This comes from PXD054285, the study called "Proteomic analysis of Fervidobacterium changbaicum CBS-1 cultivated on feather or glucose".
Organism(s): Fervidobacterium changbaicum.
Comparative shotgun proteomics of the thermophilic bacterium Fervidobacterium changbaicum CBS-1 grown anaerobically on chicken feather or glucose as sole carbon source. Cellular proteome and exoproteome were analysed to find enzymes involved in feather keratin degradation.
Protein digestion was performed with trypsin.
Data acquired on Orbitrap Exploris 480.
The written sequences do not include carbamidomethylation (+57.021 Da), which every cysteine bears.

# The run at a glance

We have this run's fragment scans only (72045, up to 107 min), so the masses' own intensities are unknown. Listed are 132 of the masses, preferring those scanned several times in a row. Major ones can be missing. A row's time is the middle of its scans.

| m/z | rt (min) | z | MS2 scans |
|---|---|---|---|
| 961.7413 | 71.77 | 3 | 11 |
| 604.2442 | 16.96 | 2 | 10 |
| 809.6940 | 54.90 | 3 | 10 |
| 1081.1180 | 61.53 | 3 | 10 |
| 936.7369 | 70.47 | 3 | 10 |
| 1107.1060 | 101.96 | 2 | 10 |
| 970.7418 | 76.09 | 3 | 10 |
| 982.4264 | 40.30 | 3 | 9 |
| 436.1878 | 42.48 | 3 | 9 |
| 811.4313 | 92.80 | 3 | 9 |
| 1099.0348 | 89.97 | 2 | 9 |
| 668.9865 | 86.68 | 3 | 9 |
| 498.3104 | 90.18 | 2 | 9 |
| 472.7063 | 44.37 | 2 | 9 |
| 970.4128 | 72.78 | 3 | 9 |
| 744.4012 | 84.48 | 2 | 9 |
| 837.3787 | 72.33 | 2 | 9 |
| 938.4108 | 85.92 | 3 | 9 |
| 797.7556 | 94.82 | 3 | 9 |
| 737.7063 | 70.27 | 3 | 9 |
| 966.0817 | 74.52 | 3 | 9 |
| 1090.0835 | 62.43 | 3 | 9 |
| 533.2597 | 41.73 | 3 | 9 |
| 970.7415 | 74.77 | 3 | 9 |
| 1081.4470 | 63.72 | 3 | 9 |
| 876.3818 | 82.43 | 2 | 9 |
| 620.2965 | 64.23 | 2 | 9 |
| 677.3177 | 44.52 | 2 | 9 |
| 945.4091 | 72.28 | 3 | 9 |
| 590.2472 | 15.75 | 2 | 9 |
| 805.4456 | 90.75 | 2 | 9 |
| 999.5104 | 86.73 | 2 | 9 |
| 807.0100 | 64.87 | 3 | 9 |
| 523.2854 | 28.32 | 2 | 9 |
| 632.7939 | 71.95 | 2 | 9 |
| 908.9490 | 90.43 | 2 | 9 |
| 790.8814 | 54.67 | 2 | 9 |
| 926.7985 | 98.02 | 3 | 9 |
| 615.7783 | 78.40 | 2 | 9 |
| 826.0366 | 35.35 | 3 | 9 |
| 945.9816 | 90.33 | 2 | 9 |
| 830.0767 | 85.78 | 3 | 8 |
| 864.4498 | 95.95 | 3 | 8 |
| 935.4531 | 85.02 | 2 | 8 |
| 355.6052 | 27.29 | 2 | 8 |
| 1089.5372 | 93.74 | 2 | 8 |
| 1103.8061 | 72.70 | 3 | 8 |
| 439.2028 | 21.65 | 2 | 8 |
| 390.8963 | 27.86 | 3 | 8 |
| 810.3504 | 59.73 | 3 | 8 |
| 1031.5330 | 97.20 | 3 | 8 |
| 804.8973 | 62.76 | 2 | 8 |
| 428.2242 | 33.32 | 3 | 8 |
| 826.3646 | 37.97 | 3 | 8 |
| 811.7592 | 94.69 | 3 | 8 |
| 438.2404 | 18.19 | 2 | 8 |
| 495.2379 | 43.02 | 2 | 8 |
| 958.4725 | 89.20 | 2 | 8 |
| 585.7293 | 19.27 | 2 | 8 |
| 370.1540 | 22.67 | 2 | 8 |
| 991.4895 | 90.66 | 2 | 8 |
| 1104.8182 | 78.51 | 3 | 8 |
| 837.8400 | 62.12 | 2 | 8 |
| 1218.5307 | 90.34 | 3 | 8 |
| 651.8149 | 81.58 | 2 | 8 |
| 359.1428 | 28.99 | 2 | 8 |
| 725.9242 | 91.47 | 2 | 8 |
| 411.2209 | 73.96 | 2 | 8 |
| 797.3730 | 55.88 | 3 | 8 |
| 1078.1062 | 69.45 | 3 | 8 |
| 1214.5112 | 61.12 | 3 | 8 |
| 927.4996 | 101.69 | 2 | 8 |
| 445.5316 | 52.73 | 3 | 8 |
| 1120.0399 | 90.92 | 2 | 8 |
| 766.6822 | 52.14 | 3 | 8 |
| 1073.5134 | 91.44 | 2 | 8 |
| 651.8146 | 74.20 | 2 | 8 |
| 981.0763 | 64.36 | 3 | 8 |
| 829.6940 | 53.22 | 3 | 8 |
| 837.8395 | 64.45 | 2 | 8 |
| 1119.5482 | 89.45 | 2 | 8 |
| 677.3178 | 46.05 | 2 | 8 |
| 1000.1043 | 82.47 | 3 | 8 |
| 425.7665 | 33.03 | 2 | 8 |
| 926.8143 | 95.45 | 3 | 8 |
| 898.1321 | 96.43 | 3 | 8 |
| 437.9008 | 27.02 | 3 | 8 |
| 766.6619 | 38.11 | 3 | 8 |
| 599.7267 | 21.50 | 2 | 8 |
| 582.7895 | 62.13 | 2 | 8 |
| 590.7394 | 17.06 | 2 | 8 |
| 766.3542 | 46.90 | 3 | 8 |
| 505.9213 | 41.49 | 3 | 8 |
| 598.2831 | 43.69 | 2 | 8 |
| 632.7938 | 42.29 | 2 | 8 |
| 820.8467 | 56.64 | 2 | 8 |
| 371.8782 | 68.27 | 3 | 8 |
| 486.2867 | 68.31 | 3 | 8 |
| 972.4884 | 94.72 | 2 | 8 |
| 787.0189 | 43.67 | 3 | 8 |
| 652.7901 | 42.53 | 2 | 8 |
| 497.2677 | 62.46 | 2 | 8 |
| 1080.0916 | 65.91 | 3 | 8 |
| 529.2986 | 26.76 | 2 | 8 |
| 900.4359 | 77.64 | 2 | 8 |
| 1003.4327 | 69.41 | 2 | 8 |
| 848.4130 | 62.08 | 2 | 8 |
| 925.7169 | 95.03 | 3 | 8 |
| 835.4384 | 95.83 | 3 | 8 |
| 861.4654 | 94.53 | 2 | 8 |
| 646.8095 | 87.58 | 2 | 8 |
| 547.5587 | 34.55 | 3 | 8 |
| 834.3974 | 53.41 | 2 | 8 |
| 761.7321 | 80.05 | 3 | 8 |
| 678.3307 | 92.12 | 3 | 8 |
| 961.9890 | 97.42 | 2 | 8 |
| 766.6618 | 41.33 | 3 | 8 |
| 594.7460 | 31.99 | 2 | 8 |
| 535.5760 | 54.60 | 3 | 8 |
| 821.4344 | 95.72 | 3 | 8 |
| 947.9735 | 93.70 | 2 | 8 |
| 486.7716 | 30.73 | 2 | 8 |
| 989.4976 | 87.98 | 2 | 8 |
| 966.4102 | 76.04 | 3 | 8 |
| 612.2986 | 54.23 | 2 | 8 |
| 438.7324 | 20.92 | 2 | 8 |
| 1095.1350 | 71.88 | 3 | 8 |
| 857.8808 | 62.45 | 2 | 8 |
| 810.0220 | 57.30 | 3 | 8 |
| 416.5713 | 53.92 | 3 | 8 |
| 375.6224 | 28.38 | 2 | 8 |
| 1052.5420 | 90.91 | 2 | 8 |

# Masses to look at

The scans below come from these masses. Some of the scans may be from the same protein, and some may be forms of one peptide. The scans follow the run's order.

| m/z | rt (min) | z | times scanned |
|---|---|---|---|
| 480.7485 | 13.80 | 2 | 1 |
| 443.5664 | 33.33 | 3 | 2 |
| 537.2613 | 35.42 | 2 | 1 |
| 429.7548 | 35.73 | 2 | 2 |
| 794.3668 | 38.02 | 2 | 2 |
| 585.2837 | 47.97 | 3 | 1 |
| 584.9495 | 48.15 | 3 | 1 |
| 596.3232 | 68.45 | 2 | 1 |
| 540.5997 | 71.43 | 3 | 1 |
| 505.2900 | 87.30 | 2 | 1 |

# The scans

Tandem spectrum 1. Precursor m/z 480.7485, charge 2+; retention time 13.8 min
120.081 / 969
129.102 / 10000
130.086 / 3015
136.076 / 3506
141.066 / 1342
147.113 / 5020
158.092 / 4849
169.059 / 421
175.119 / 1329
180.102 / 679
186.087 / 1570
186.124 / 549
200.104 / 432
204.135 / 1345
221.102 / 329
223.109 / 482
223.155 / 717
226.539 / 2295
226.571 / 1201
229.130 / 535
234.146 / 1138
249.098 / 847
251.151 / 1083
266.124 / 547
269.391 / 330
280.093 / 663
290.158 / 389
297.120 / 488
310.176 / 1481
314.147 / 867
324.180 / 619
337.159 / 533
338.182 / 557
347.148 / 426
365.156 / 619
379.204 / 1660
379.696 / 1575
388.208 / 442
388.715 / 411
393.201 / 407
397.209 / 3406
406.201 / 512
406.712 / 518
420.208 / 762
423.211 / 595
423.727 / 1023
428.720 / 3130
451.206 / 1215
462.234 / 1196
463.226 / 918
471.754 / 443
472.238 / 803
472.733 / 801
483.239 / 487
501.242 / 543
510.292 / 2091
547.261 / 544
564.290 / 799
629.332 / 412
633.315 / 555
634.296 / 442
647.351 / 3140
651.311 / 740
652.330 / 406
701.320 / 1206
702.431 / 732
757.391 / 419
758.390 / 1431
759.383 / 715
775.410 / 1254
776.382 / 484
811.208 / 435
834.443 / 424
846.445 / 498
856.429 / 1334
Peptide: NAQHISYK, probability 99%
Protein: Purine nucleoside phosphorylase (CBS1_02100, A0ABX5QQL9)
Annotated peaks: 129.102 [y1-H2O], 130.086 [y1-NH3], 136.076 [imm. Y], 147.113 [y1], 158.092 [a2], 169.059 [b2-NH3], 186.087 [b2], 200.104 [AQ internal], 223.155 [HI-CO internal], 251.151 [HI internal], 266.124 [QH internal], 297.120 [b3-NH3], 310.176 [y2], 314.147 [b3], 324.180 [y5++], 337.159 [AQH internal], 338.182 [HIS internal], 379.696 [y6-NH3++], 388.208 [y6++], 397.209 [y3], 423.211 [a4], 423.727 [y7++], 451.206 [b4], 472.238 [precursor-NH3++], 501.242 [HISY internal], 510.292 [y4], 547.261 [b5-NH3], 564.290 [b5], 633.315 [b6-H2O], 634.296 [b6-NH3], 647.351 [y5], 758.390 [y6-NH3], 775.410 [y6], 846.445 [y7]

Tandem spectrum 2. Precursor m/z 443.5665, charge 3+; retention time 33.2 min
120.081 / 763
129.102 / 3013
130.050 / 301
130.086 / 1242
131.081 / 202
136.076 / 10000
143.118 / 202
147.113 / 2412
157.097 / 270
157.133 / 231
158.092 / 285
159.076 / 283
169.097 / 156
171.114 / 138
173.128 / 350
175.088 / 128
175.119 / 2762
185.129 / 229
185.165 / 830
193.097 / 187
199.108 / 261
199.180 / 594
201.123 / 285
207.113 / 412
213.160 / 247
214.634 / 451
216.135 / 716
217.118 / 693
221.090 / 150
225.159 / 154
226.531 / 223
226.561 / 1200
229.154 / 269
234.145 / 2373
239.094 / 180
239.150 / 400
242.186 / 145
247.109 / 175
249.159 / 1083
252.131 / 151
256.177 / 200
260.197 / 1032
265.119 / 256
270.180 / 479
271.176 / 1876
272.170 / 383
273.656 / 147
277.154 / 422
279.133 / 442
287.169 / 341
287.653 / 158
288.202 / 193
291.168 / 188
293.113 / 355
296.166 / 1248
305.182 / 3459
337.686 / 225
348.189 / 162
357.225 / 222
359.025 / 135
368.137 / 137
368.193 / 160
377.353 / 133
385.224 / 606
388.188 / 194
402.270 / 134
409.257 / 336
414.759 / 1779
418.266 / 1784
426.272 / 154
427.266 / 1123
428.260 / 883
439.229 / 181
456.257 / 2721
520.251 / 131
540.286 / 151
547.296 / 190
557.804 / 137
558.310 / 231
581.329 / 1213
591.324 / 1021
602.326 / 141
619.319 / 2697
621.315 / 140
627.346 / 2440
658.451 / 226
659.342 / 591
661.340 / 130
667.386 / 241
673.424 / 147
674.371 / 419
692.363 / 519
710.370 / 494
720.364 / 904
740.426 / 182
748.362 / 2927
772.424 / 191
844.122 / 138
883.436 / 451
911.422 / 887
Peptide: VREAYEYIASK, probability 99%
Protein: Purine nucleoside phosphorylase (CBS1_02100, A0ABX5QQL9)
Annotated peaks: 120.081 [b2-NH3++], 129.102 [y1-H2O], 130.086 [y1-NH3], 131.081 [AS-CO internal], 136.076 [imm. Y], 147.113 [y1], 157.133 [IA-CO internal], 159.076 [AS internal], 185.129 [IA internal], 201.123 [y4-NH3++], 216.135 [y2-H2O], 217.118 [y2-NH3], 234.145 [y2], 239.150 [b2-NH3], 249.159 [YI-CO internal], 256.177 [b2], 265.119 [YE-CO internal], 277.154 [YI internal], 287.169 [y3-H2O], 291.168 [y5++], 293.113 [YE internal], 305.182 [y3], 348.189 [YIA internal], 357.225 [a3], 368.193 [b3-NH3], 385.224 [b3], 418.266 [y4], 428.260 [a4], 439.229 [b4-NH3], 456.257 [b4], 520.251 [REAY internal], 581.329 [y5], 591.324 [a5], 619.319 [b5], 692.363 [y6-H2O], 710.370 [y6], 720.364 [a6], 748.362 [b6], 883.436 [a7], 911.422 [b7]

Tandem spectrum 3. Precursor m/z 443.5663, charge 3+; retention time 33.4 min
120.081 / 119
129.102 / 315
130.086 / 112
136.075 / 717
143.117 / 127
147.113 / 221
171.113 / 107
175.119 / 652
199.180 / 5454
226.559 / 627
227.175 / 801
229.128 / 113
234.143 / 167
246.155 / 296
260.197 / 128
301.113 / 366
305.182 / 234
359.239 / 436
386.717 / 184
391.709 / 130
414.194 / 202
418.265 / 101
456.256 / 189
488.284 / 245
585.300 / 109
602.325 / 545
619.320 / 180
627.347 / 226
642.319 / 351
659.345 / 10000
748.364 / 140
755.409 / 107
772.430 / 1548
The same precursor as scan 2 and at about the same time. Recurring here: that scan's b4, b5, b6, y1, y2, y3 and y4.
Peptide: VREAYEYIASK, probability 90%
Protein: Purine nucleoside phosphorylase (CBS1_02100, A0ABX5QQL9)
Annotated peaks: 120.081 [b2-NH3++], 129.102 [y1-H2O], 130.086 [y1-NH3], 136.075 [imm. Y], 147.113 [y1], 234.143 [y2], 305.182 [y3], 418.265 [y4], 456.256 [b4], 619.320 [b5], 748.364 [b6]
Probable second peptide in the scan: LIGNEIAR (2+), giving 175.119 [y1], 227.175 [b2], 246.155 [y2], 359.239 [y3], 488.284 [y4], 602.325 [y5], 659.345 [y6], 772.430 [y7]

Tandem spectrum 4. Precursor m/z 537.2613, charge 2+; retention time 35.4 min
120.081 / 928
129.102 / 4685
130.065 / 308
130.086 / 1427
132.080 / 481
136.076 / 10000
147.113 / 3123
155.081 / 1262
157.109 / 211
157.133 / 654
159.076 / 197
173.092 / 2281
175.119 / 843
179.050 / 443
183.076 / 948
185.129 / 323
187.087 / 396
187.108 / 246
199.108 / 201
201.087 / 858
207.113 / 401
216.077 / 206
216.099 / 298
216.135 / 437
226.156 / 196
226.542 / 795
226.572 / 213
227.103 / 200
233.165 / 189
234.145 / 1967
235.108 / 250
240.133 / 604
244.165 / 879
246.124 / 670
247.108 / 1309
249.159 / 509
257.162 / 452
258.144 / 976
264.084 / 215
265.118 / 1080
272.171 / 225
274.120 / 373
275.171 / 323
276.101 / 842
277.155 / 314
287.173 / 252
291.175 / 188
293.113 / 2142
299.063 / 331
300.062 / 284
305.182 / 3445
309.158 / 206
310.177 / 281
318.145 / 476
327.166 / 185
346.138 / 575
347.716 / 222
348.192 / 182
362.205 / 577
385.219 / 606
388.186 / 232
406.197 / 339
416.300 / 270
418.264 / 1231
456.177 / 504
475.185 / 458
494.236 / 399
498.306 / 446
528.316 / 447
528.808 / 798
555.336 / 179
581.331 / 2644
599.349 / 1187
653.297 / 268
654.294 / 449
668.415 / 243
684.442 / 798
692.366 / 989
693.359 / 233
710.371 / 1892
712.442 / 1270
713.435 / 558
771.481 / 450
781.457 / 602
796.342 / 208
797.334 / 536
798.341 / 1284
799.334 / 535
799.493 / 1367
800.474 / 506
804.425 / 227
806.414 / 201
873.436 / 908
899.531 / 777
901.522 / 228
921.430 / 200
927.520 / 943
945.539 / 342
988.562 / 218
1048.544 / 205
Relative to scan 3, this peptide measures about 255.17 Da lighter. Shared peaks include scan 3's y1, y2, y3 and y4. Shifted by that mass: scan 3's b4 to 201.087 (b2 here).
Peptide: EAYEYIASK, probability 99%
Protein: Purine nucleoside phosphorylase (CBS1_02100, A0ABX5QQL9)
Annotated peaks: 129.102 [y1-H2O], 130.086 [y1-NH3], 136.076 [imm. Y], 147.113 [y1], 157.133 [IA-CO internal], 159.076 [AS internal], 173.092 [a2], 183.076 [b2-H2O], 185.129 [IA internal], 201.087 [b2], 207.113 [AY-CO internal], 216.135 [y2-H2O], 234.145 [y2], 235.108 [AY internal], 249.159 [YI-CO internal], 265.118 [YE-CO internal], 277.155 [YI internal], 287.173 [y3-H2O], 293.113 [YE internal], 305.182 [y3], 346.138 [b3-H2O], 348.192 [YIA internal], 388.186 [EYI-H2O internal], 406.197 [EYI internal], 418.264 [y4], 456.177 [YEY internal], 475.185 [b4-H2O], 581.331 [y5], 692.366 [y6-H2O], 710.371 [y6], 873.436 [y7]

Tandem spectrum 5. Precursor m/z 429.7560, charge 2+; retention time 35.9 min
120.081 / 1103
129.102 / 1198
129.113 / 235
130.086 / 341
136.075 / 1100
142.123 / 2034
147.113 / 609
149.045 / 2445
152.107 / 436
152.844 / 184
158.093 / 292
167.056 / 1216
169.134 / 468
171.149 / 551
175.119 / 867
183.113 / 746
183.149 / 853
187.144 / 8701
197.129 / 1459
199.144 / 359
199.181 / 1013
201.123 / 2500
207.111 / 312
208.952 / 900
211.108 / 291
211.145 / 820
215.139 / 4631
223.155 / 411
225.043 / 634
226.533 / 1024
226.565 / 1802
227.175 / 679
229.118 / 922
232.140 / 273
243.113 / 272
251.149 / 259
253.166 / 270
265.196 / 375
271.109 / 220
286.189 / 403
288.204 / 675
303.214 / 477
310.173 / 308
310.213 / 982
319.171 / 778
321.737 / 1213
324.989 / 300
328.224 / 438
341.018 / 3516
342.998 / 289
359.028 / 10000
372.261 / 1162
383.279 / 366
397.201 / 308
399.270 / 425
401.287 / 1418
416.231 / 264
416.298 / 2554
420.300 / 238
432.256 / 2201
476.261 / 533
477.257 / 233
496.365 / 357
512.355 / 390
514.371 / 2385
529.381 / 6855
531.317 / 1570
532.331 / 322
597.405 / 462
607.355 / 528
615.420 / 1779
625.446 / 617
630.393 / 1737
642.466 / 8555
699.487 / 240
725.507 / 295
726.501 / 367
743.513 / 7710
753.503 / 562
Peptide: EVVVLSGR, probability 85%; alternatively another sequence or form, probability 15%
Protein: Purine nucleoside phosphorylase (CBS1_02100, A0ABX5QQL9)
Annotated peaks: 129.113 [imm. R], 158.093 [y1-NH3], 175.119 [y1], 201.123 [a2], 211.108 [b2-H2O], 229.118 [b2], 232.140 [y2], 310.173 [b3-H2O], 319.171 [y3], 432.256 [y4], 630.393 [y6]
Probable second peptide in the scan: ITIILRK (2+), giving 147.113 [y1], 215.139 [b2], 303.214 [y2], 328.224 [b3], 416.298 [y3], 529.381 [y4], 642.466 [y5], 743.513 [y6]

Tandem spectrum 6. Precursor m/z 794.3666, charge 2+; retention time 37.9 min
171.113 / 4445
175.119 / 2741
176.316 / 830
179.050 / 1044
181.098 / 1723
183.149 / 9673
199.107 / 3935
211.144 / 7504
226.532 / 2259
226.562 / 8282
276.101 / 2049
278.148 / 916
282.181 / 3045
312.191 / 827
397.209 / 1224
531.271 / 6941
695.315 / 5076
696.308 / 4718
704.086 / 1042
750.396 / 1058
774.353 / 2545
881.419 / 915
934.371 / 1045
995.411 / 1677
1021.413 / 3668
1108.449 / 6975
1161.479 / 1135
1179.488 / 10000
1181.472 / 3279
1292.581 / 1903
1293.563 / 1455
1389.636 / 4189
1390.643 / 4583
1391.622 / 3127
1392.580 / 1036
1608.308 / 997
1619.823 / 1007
Peptide: unassigned

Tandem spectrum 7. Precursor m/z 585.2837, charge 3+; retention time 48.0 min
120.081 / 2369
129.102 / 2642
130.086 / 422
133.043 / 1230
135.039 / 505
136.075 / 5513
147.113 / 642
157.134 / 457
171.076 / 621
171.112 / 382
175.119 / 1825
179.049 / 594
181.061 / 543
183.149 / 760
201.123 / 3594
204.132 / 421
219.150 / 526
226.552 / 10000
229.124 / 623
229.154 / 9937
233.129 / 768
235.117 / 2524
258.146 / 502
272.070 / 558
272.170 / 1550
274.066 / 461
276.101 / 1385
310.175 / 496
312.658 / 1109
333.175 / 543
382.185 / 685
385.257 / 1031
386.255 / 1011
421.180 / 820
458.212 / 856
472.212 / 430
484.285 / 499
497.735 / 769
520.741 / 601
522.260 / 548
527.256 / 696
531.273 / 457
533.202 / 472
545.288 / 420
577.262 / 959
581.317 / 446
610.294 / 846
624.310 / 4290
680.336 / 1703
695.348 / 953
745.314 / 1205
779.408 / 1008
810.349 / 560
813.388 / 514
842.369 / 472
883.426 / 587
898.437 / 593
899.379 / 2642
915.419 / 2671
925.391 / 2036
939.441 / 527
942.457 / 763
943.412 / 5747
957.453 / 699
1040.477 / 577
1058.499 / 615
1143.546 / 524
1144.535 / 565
Peptide: DIPHFPYSTAPGHEGK selected as M+1, probability 99%
Protein: Purine nucleoside phosphorylase (CBS1_02100, A0ABX5QQL9)
Annotated peaks: 120.081 [imm. F], 129.102 [y1-H2O], 130.086 [y1-NH3], 136.075 [imm. Y], 147.113 [y1], 201.123 [a2], 204.132 [y2], 312.658 [y6++], 333.175 [y3], 382.185 [PHF internal], 421.180 [PGHE internal], 520.741 [b9-H2O++], 527.256 [y5], 610.294 [b5], 624.310 [y6], 695.348 [y7], 883.426 [y9], 939.441 [b8-H2O], 957.453 [b8], 1040.477 [b9-H2O], 1058.499 [b9], 1143.546 [y11]

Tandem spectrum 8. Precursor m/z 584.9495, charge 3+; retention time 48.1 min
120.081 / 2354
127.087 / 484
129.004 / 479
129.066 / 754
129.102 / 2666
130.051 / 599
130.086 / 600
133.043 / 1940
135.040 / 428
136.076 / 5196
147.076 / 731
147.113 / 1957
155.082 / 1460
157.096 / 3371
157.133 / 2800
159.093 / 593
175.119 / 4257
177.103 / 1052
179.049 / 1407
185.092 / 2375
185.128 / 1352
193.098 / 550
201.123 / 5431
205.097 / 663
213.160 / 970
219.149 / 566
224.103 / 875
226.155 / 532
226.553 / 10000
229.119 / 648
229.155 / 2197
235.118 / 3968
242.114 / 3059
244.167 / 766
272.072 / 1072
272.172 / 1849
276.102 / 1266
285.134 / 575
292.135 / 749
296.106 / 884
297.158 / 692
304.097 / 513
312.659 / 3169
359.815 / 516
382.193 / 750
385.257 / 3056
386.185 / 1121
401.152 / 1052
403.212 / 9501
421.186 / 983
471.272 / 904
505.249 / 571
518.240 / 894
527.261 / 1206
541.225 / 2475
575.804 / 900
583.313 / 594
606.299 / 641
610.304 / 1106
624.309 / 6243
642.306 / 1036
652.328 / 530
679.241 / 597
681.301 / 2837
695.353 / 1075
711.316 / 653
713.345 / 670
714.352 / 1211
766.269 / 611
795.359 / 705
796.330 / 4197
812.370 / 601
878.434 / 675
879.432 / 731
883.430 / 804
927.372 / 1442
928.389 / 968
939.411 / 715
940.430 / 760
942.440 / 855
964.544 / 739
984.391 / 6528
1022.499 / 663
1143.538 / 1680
Peptide: DIPHFPYSTAPGHEGK, probability 99%
Protein: Purine nucleoside phosphorylase (CBS1_02100, A0ABX5QQL9)
Annotated peaks: 120.081 [imm. F], 129.102 [y1-H2O], 130.086 [y1-NH3], 136.076 [imm. Y], 147.113 [y1], 201.123 [a2], 229.119 [b2], 312.659 [y6++], 421.186 [PGHE internal], 527.261 [y5], 606.299 [y6-H2O], 610.304 [b5], 624.309 [y6], 642.306 [b12++], 695.353 [y7], 714.352 [y13++], 883.430 [y9], 1143.538 [y11]

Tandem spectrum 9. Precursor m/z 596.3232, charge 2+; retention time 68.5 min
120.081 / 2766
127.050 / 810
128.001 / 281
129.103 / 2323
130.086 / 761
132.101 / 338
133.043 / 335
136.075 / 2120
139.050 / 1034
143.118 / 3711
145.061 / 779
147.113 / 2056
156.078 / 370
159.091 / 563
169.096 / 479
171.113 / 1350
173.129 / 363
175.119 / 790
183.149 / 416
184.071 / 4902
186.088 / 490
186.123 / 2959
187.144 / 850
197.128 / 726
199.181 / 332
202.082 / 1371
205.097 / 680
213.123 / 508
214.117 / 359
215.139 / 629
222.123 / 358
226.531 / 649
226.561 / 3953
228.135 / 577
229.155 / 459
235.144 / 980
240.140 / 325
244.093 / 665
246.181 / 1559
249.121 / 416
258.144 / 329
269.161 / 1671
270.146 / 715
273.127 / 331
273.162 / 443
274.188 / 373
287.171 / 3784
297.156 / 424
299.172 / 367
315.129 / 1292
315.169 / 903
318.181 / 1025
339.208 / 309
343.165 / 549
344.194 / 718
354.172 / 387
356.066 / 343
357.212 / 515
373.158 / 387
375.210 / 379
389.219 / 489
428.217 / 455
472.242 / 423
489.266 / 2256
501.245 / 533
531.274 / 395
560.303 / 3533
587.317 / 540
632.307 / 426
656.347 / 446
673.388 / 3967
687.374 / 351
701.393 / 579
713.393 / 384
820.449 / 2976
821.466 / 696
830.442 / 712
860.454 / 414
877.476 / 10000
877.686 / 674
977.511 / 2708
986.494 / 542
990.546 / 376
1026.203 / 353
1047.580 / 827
Peptide: GSGLGFLANEVK, probability 99%
Protein: Purine nucleoside phosphorylase (CBS1_02100, A0ABX5QQL9)
Annotated peaks: 120.081 [imm. F], 127.050 [b2-H2O], 129.103 [y1-H2O], 130.086 [y1-NH3], 143.118 [GL-CO internal], 145.061 [b2], 147.113 [y1], 171.113 [GL internal], 184.071 [b3-H2O], 186.088 [AN internal], 202.082 [b3], 205.097 [GF internal], 228.135 [GLG internal], 229.155 [y2-NH3], 244.093 [NE internal], 246.181 [y2], 258.144 [SGL internal], 287.171 [a4], 297.156 [b4-H2O], 299.172 [LAN internal], 315.129 [ANE internal], 315.169 [b4], 318.181 [LGF internal], 354.172 [b5-H2O], 357.212 [y3-H2O], 389.219 [GFLA internal], 428.217 [LANE internal], 472.242 [y4-NH3], 489.266 [y4], 501.245 [b6-H2O], 560.303 [y5], 587.317 [precursor-H2O++], 673.388 [y6], 820.449 [y7], 860.454 [y8-NH3], 877.476 [y8], 1047.580 [y10]

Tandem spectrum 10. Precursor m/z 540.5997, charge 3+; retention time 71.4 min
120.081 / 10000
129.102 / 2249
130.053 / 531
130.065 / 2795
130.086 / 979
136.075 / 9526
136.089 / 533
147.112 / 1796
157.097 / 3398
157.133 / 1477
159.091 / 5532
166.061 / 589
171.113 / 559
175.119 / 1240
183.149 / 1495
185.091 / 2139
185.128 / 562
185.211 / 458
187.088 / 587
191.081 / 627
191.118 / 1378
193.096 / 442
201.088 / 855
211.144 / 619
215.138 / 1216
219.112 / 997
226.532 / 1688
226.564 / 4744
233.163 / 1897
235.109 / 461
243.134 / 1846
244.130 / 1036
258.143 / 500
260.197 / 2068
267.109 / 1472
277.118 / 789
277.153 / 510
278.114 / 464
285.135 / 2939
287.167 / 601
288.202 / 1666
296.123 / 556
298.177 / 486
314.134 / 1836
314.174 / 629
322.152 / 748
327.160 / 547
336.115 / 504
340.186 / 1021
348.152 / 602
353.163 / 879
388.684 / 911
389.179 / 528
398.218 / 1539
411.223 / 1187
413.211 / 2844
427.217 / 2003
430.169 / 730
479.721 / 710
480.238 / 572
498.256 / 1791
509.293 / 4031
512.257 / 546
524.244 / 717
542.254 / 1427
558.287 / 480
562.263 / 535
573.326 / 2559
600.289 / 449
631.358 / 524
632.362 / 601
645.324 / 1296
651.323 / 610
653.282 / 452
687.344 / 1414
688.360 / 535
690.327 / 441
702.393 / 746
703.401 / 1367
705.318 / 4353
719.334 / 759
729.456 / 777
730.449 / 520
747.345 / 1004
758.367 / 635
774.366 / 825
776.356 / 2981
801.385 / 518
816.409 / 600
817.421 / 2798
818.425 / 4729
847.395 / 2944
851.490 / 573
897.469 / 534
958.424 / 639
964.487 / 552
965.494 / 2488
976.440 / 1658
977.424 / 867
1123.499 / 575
Peptide: FHIYEGWNPTDIK, probability 90%
Protein: Purine nucleoside phosphorylase (CBS1_02100, A0ABX5QQL9)
Annotated peaks: 120.081 [imm. F], 129.102 [y1-H2O], 130.086 [y1-NH3], 136.075 [imm. Y], 147.112 [y1], 159.091 [imm. W], 260.197 [y2], 285.135 [b2], 287.167 [y5++], 296.123 [PTD-H2O internal], 314.134 [PTD internal], 398.218 [b3], 524.244 [b8++], 573.326 [y5], 690.327 [b5], 747.345 [b6]
Probable second peptide in the scan: SPLEAFEAAYEHEK (3+), giving 185.091 [b2], 298.177 [b3], 413.211 [y3], 427.217 [b4], 498.256 [b5], 542.254 [y4], 645.324 [b6], 705.318 [y5], 774.366 [b7], 776.356 [y6], 847.395 [y7], 976.440 [y8]

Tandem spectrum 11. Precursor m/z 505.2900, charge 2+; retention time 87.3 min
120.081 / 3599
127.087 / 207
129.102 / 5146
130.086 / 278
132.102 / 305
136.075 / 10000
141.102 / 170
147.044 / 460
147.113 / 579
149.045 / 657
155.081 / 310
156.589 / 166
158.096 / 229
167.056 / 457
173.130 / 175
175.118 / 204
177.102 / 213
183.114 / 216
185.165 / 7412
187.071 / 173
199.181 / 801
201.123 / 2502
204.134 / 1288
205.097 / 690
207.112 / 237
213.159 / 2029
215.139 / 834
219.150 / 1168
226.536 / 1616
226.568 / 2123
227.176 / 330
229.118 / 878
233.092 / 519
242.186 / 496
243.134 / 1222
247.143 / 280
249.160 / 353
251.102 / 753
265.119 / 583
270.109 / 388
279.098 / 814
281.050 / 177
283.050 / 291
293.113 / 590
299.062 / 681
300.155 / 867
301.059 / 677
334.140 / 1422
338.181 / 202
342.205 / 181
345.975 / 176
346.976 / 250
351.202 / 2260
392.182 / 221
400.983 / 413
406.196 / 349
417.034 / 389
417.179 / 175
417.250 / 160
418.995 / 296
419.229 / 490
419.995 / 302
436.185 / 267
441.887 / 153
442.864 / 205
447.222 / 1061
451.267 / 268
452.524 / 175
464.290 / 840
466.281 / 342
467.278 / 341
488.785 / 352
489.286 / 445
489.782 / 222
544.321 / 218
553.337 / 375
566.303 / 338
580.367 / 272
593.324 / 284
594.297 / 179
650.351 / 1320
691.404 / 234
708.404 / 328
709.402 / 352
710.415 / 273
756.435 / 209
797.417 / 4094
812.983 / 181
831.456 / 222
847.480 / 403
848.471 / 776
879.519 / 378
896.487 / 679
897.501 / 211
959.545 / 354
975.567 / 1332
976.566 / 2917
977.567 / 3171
Peptide: LVFGELFGK, probability 99%
Protein: Purine nucleoside phosphorylase (CBS1_02100, A0ABX5QQL9)
Annotated peaks: 120.081 [imm. F], 129.102 [y1-H2O], 130.086 [y1-NH3], 147.113 [y1], 185.165 [a2], 204.134 [y2], 213.159 [b2], 300.155 [GEL internal], 334.140 [FGE internal], 351.202 [y3], 417.250 [b4], 447.222 [FGEL internal], 464.290 [y4], 593.324 [y5], 650.351 [y6], 797.417 [y7], 896.487 [y8]

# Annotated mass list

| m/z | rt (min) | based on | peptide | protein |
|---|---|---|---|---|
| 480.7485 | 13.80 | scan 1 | NAQHISYK | Purine nucleoside phosphorylase (A0ABX5QQL9) |
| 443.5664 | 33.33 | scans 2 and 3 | VREAYEYIASK | Purine nucleoside phosphorylase (A0ABX5QQL9) |
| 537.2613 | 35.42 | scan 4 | EAYEYIASK | Purine nucleoside phosphorylase (A0ABX5QQL9) |
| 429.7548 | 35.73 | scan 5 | EVVVLSGR | Purine nucleoside phosphorylase (A0ABX5QQL9) |
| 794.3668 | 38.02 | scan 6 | unlabelled | - |
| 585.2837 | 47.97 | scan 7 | DIPHFPYSTAPGHEGK selected as M+1 | Purine nucleoside phosphorylase (A0ABX5QQL9) |
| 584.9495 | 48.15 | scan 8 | DIPHFPYSTAPGHEGK | Purine nucleoside phosphorylase (A0ABX5QQL9) |
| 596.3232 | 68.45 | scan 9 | GSGLGFLANEVK | Purine nucleoside phosphorylase (A0ABX5QQL9) |
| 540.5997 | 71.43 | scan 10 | FHIYEGWNPTDIK | Purine nucleoside phosphorylase (A0ABX5QQL9) |
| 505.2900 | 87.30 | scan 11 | LVFGELFGK | Purine nucleoside phosphorylase (A0ABX5QQL9) |

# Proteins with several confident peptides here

- Scans 1, 2, 3, 4, 5, 7, 8, 9, 10 and 11: 8 peptides of Purine nucleoside phosphorylase (CBS1_02100, A0ABX5QQL9). These scans cover residues 5-15 and 27-92 of its 267 residues.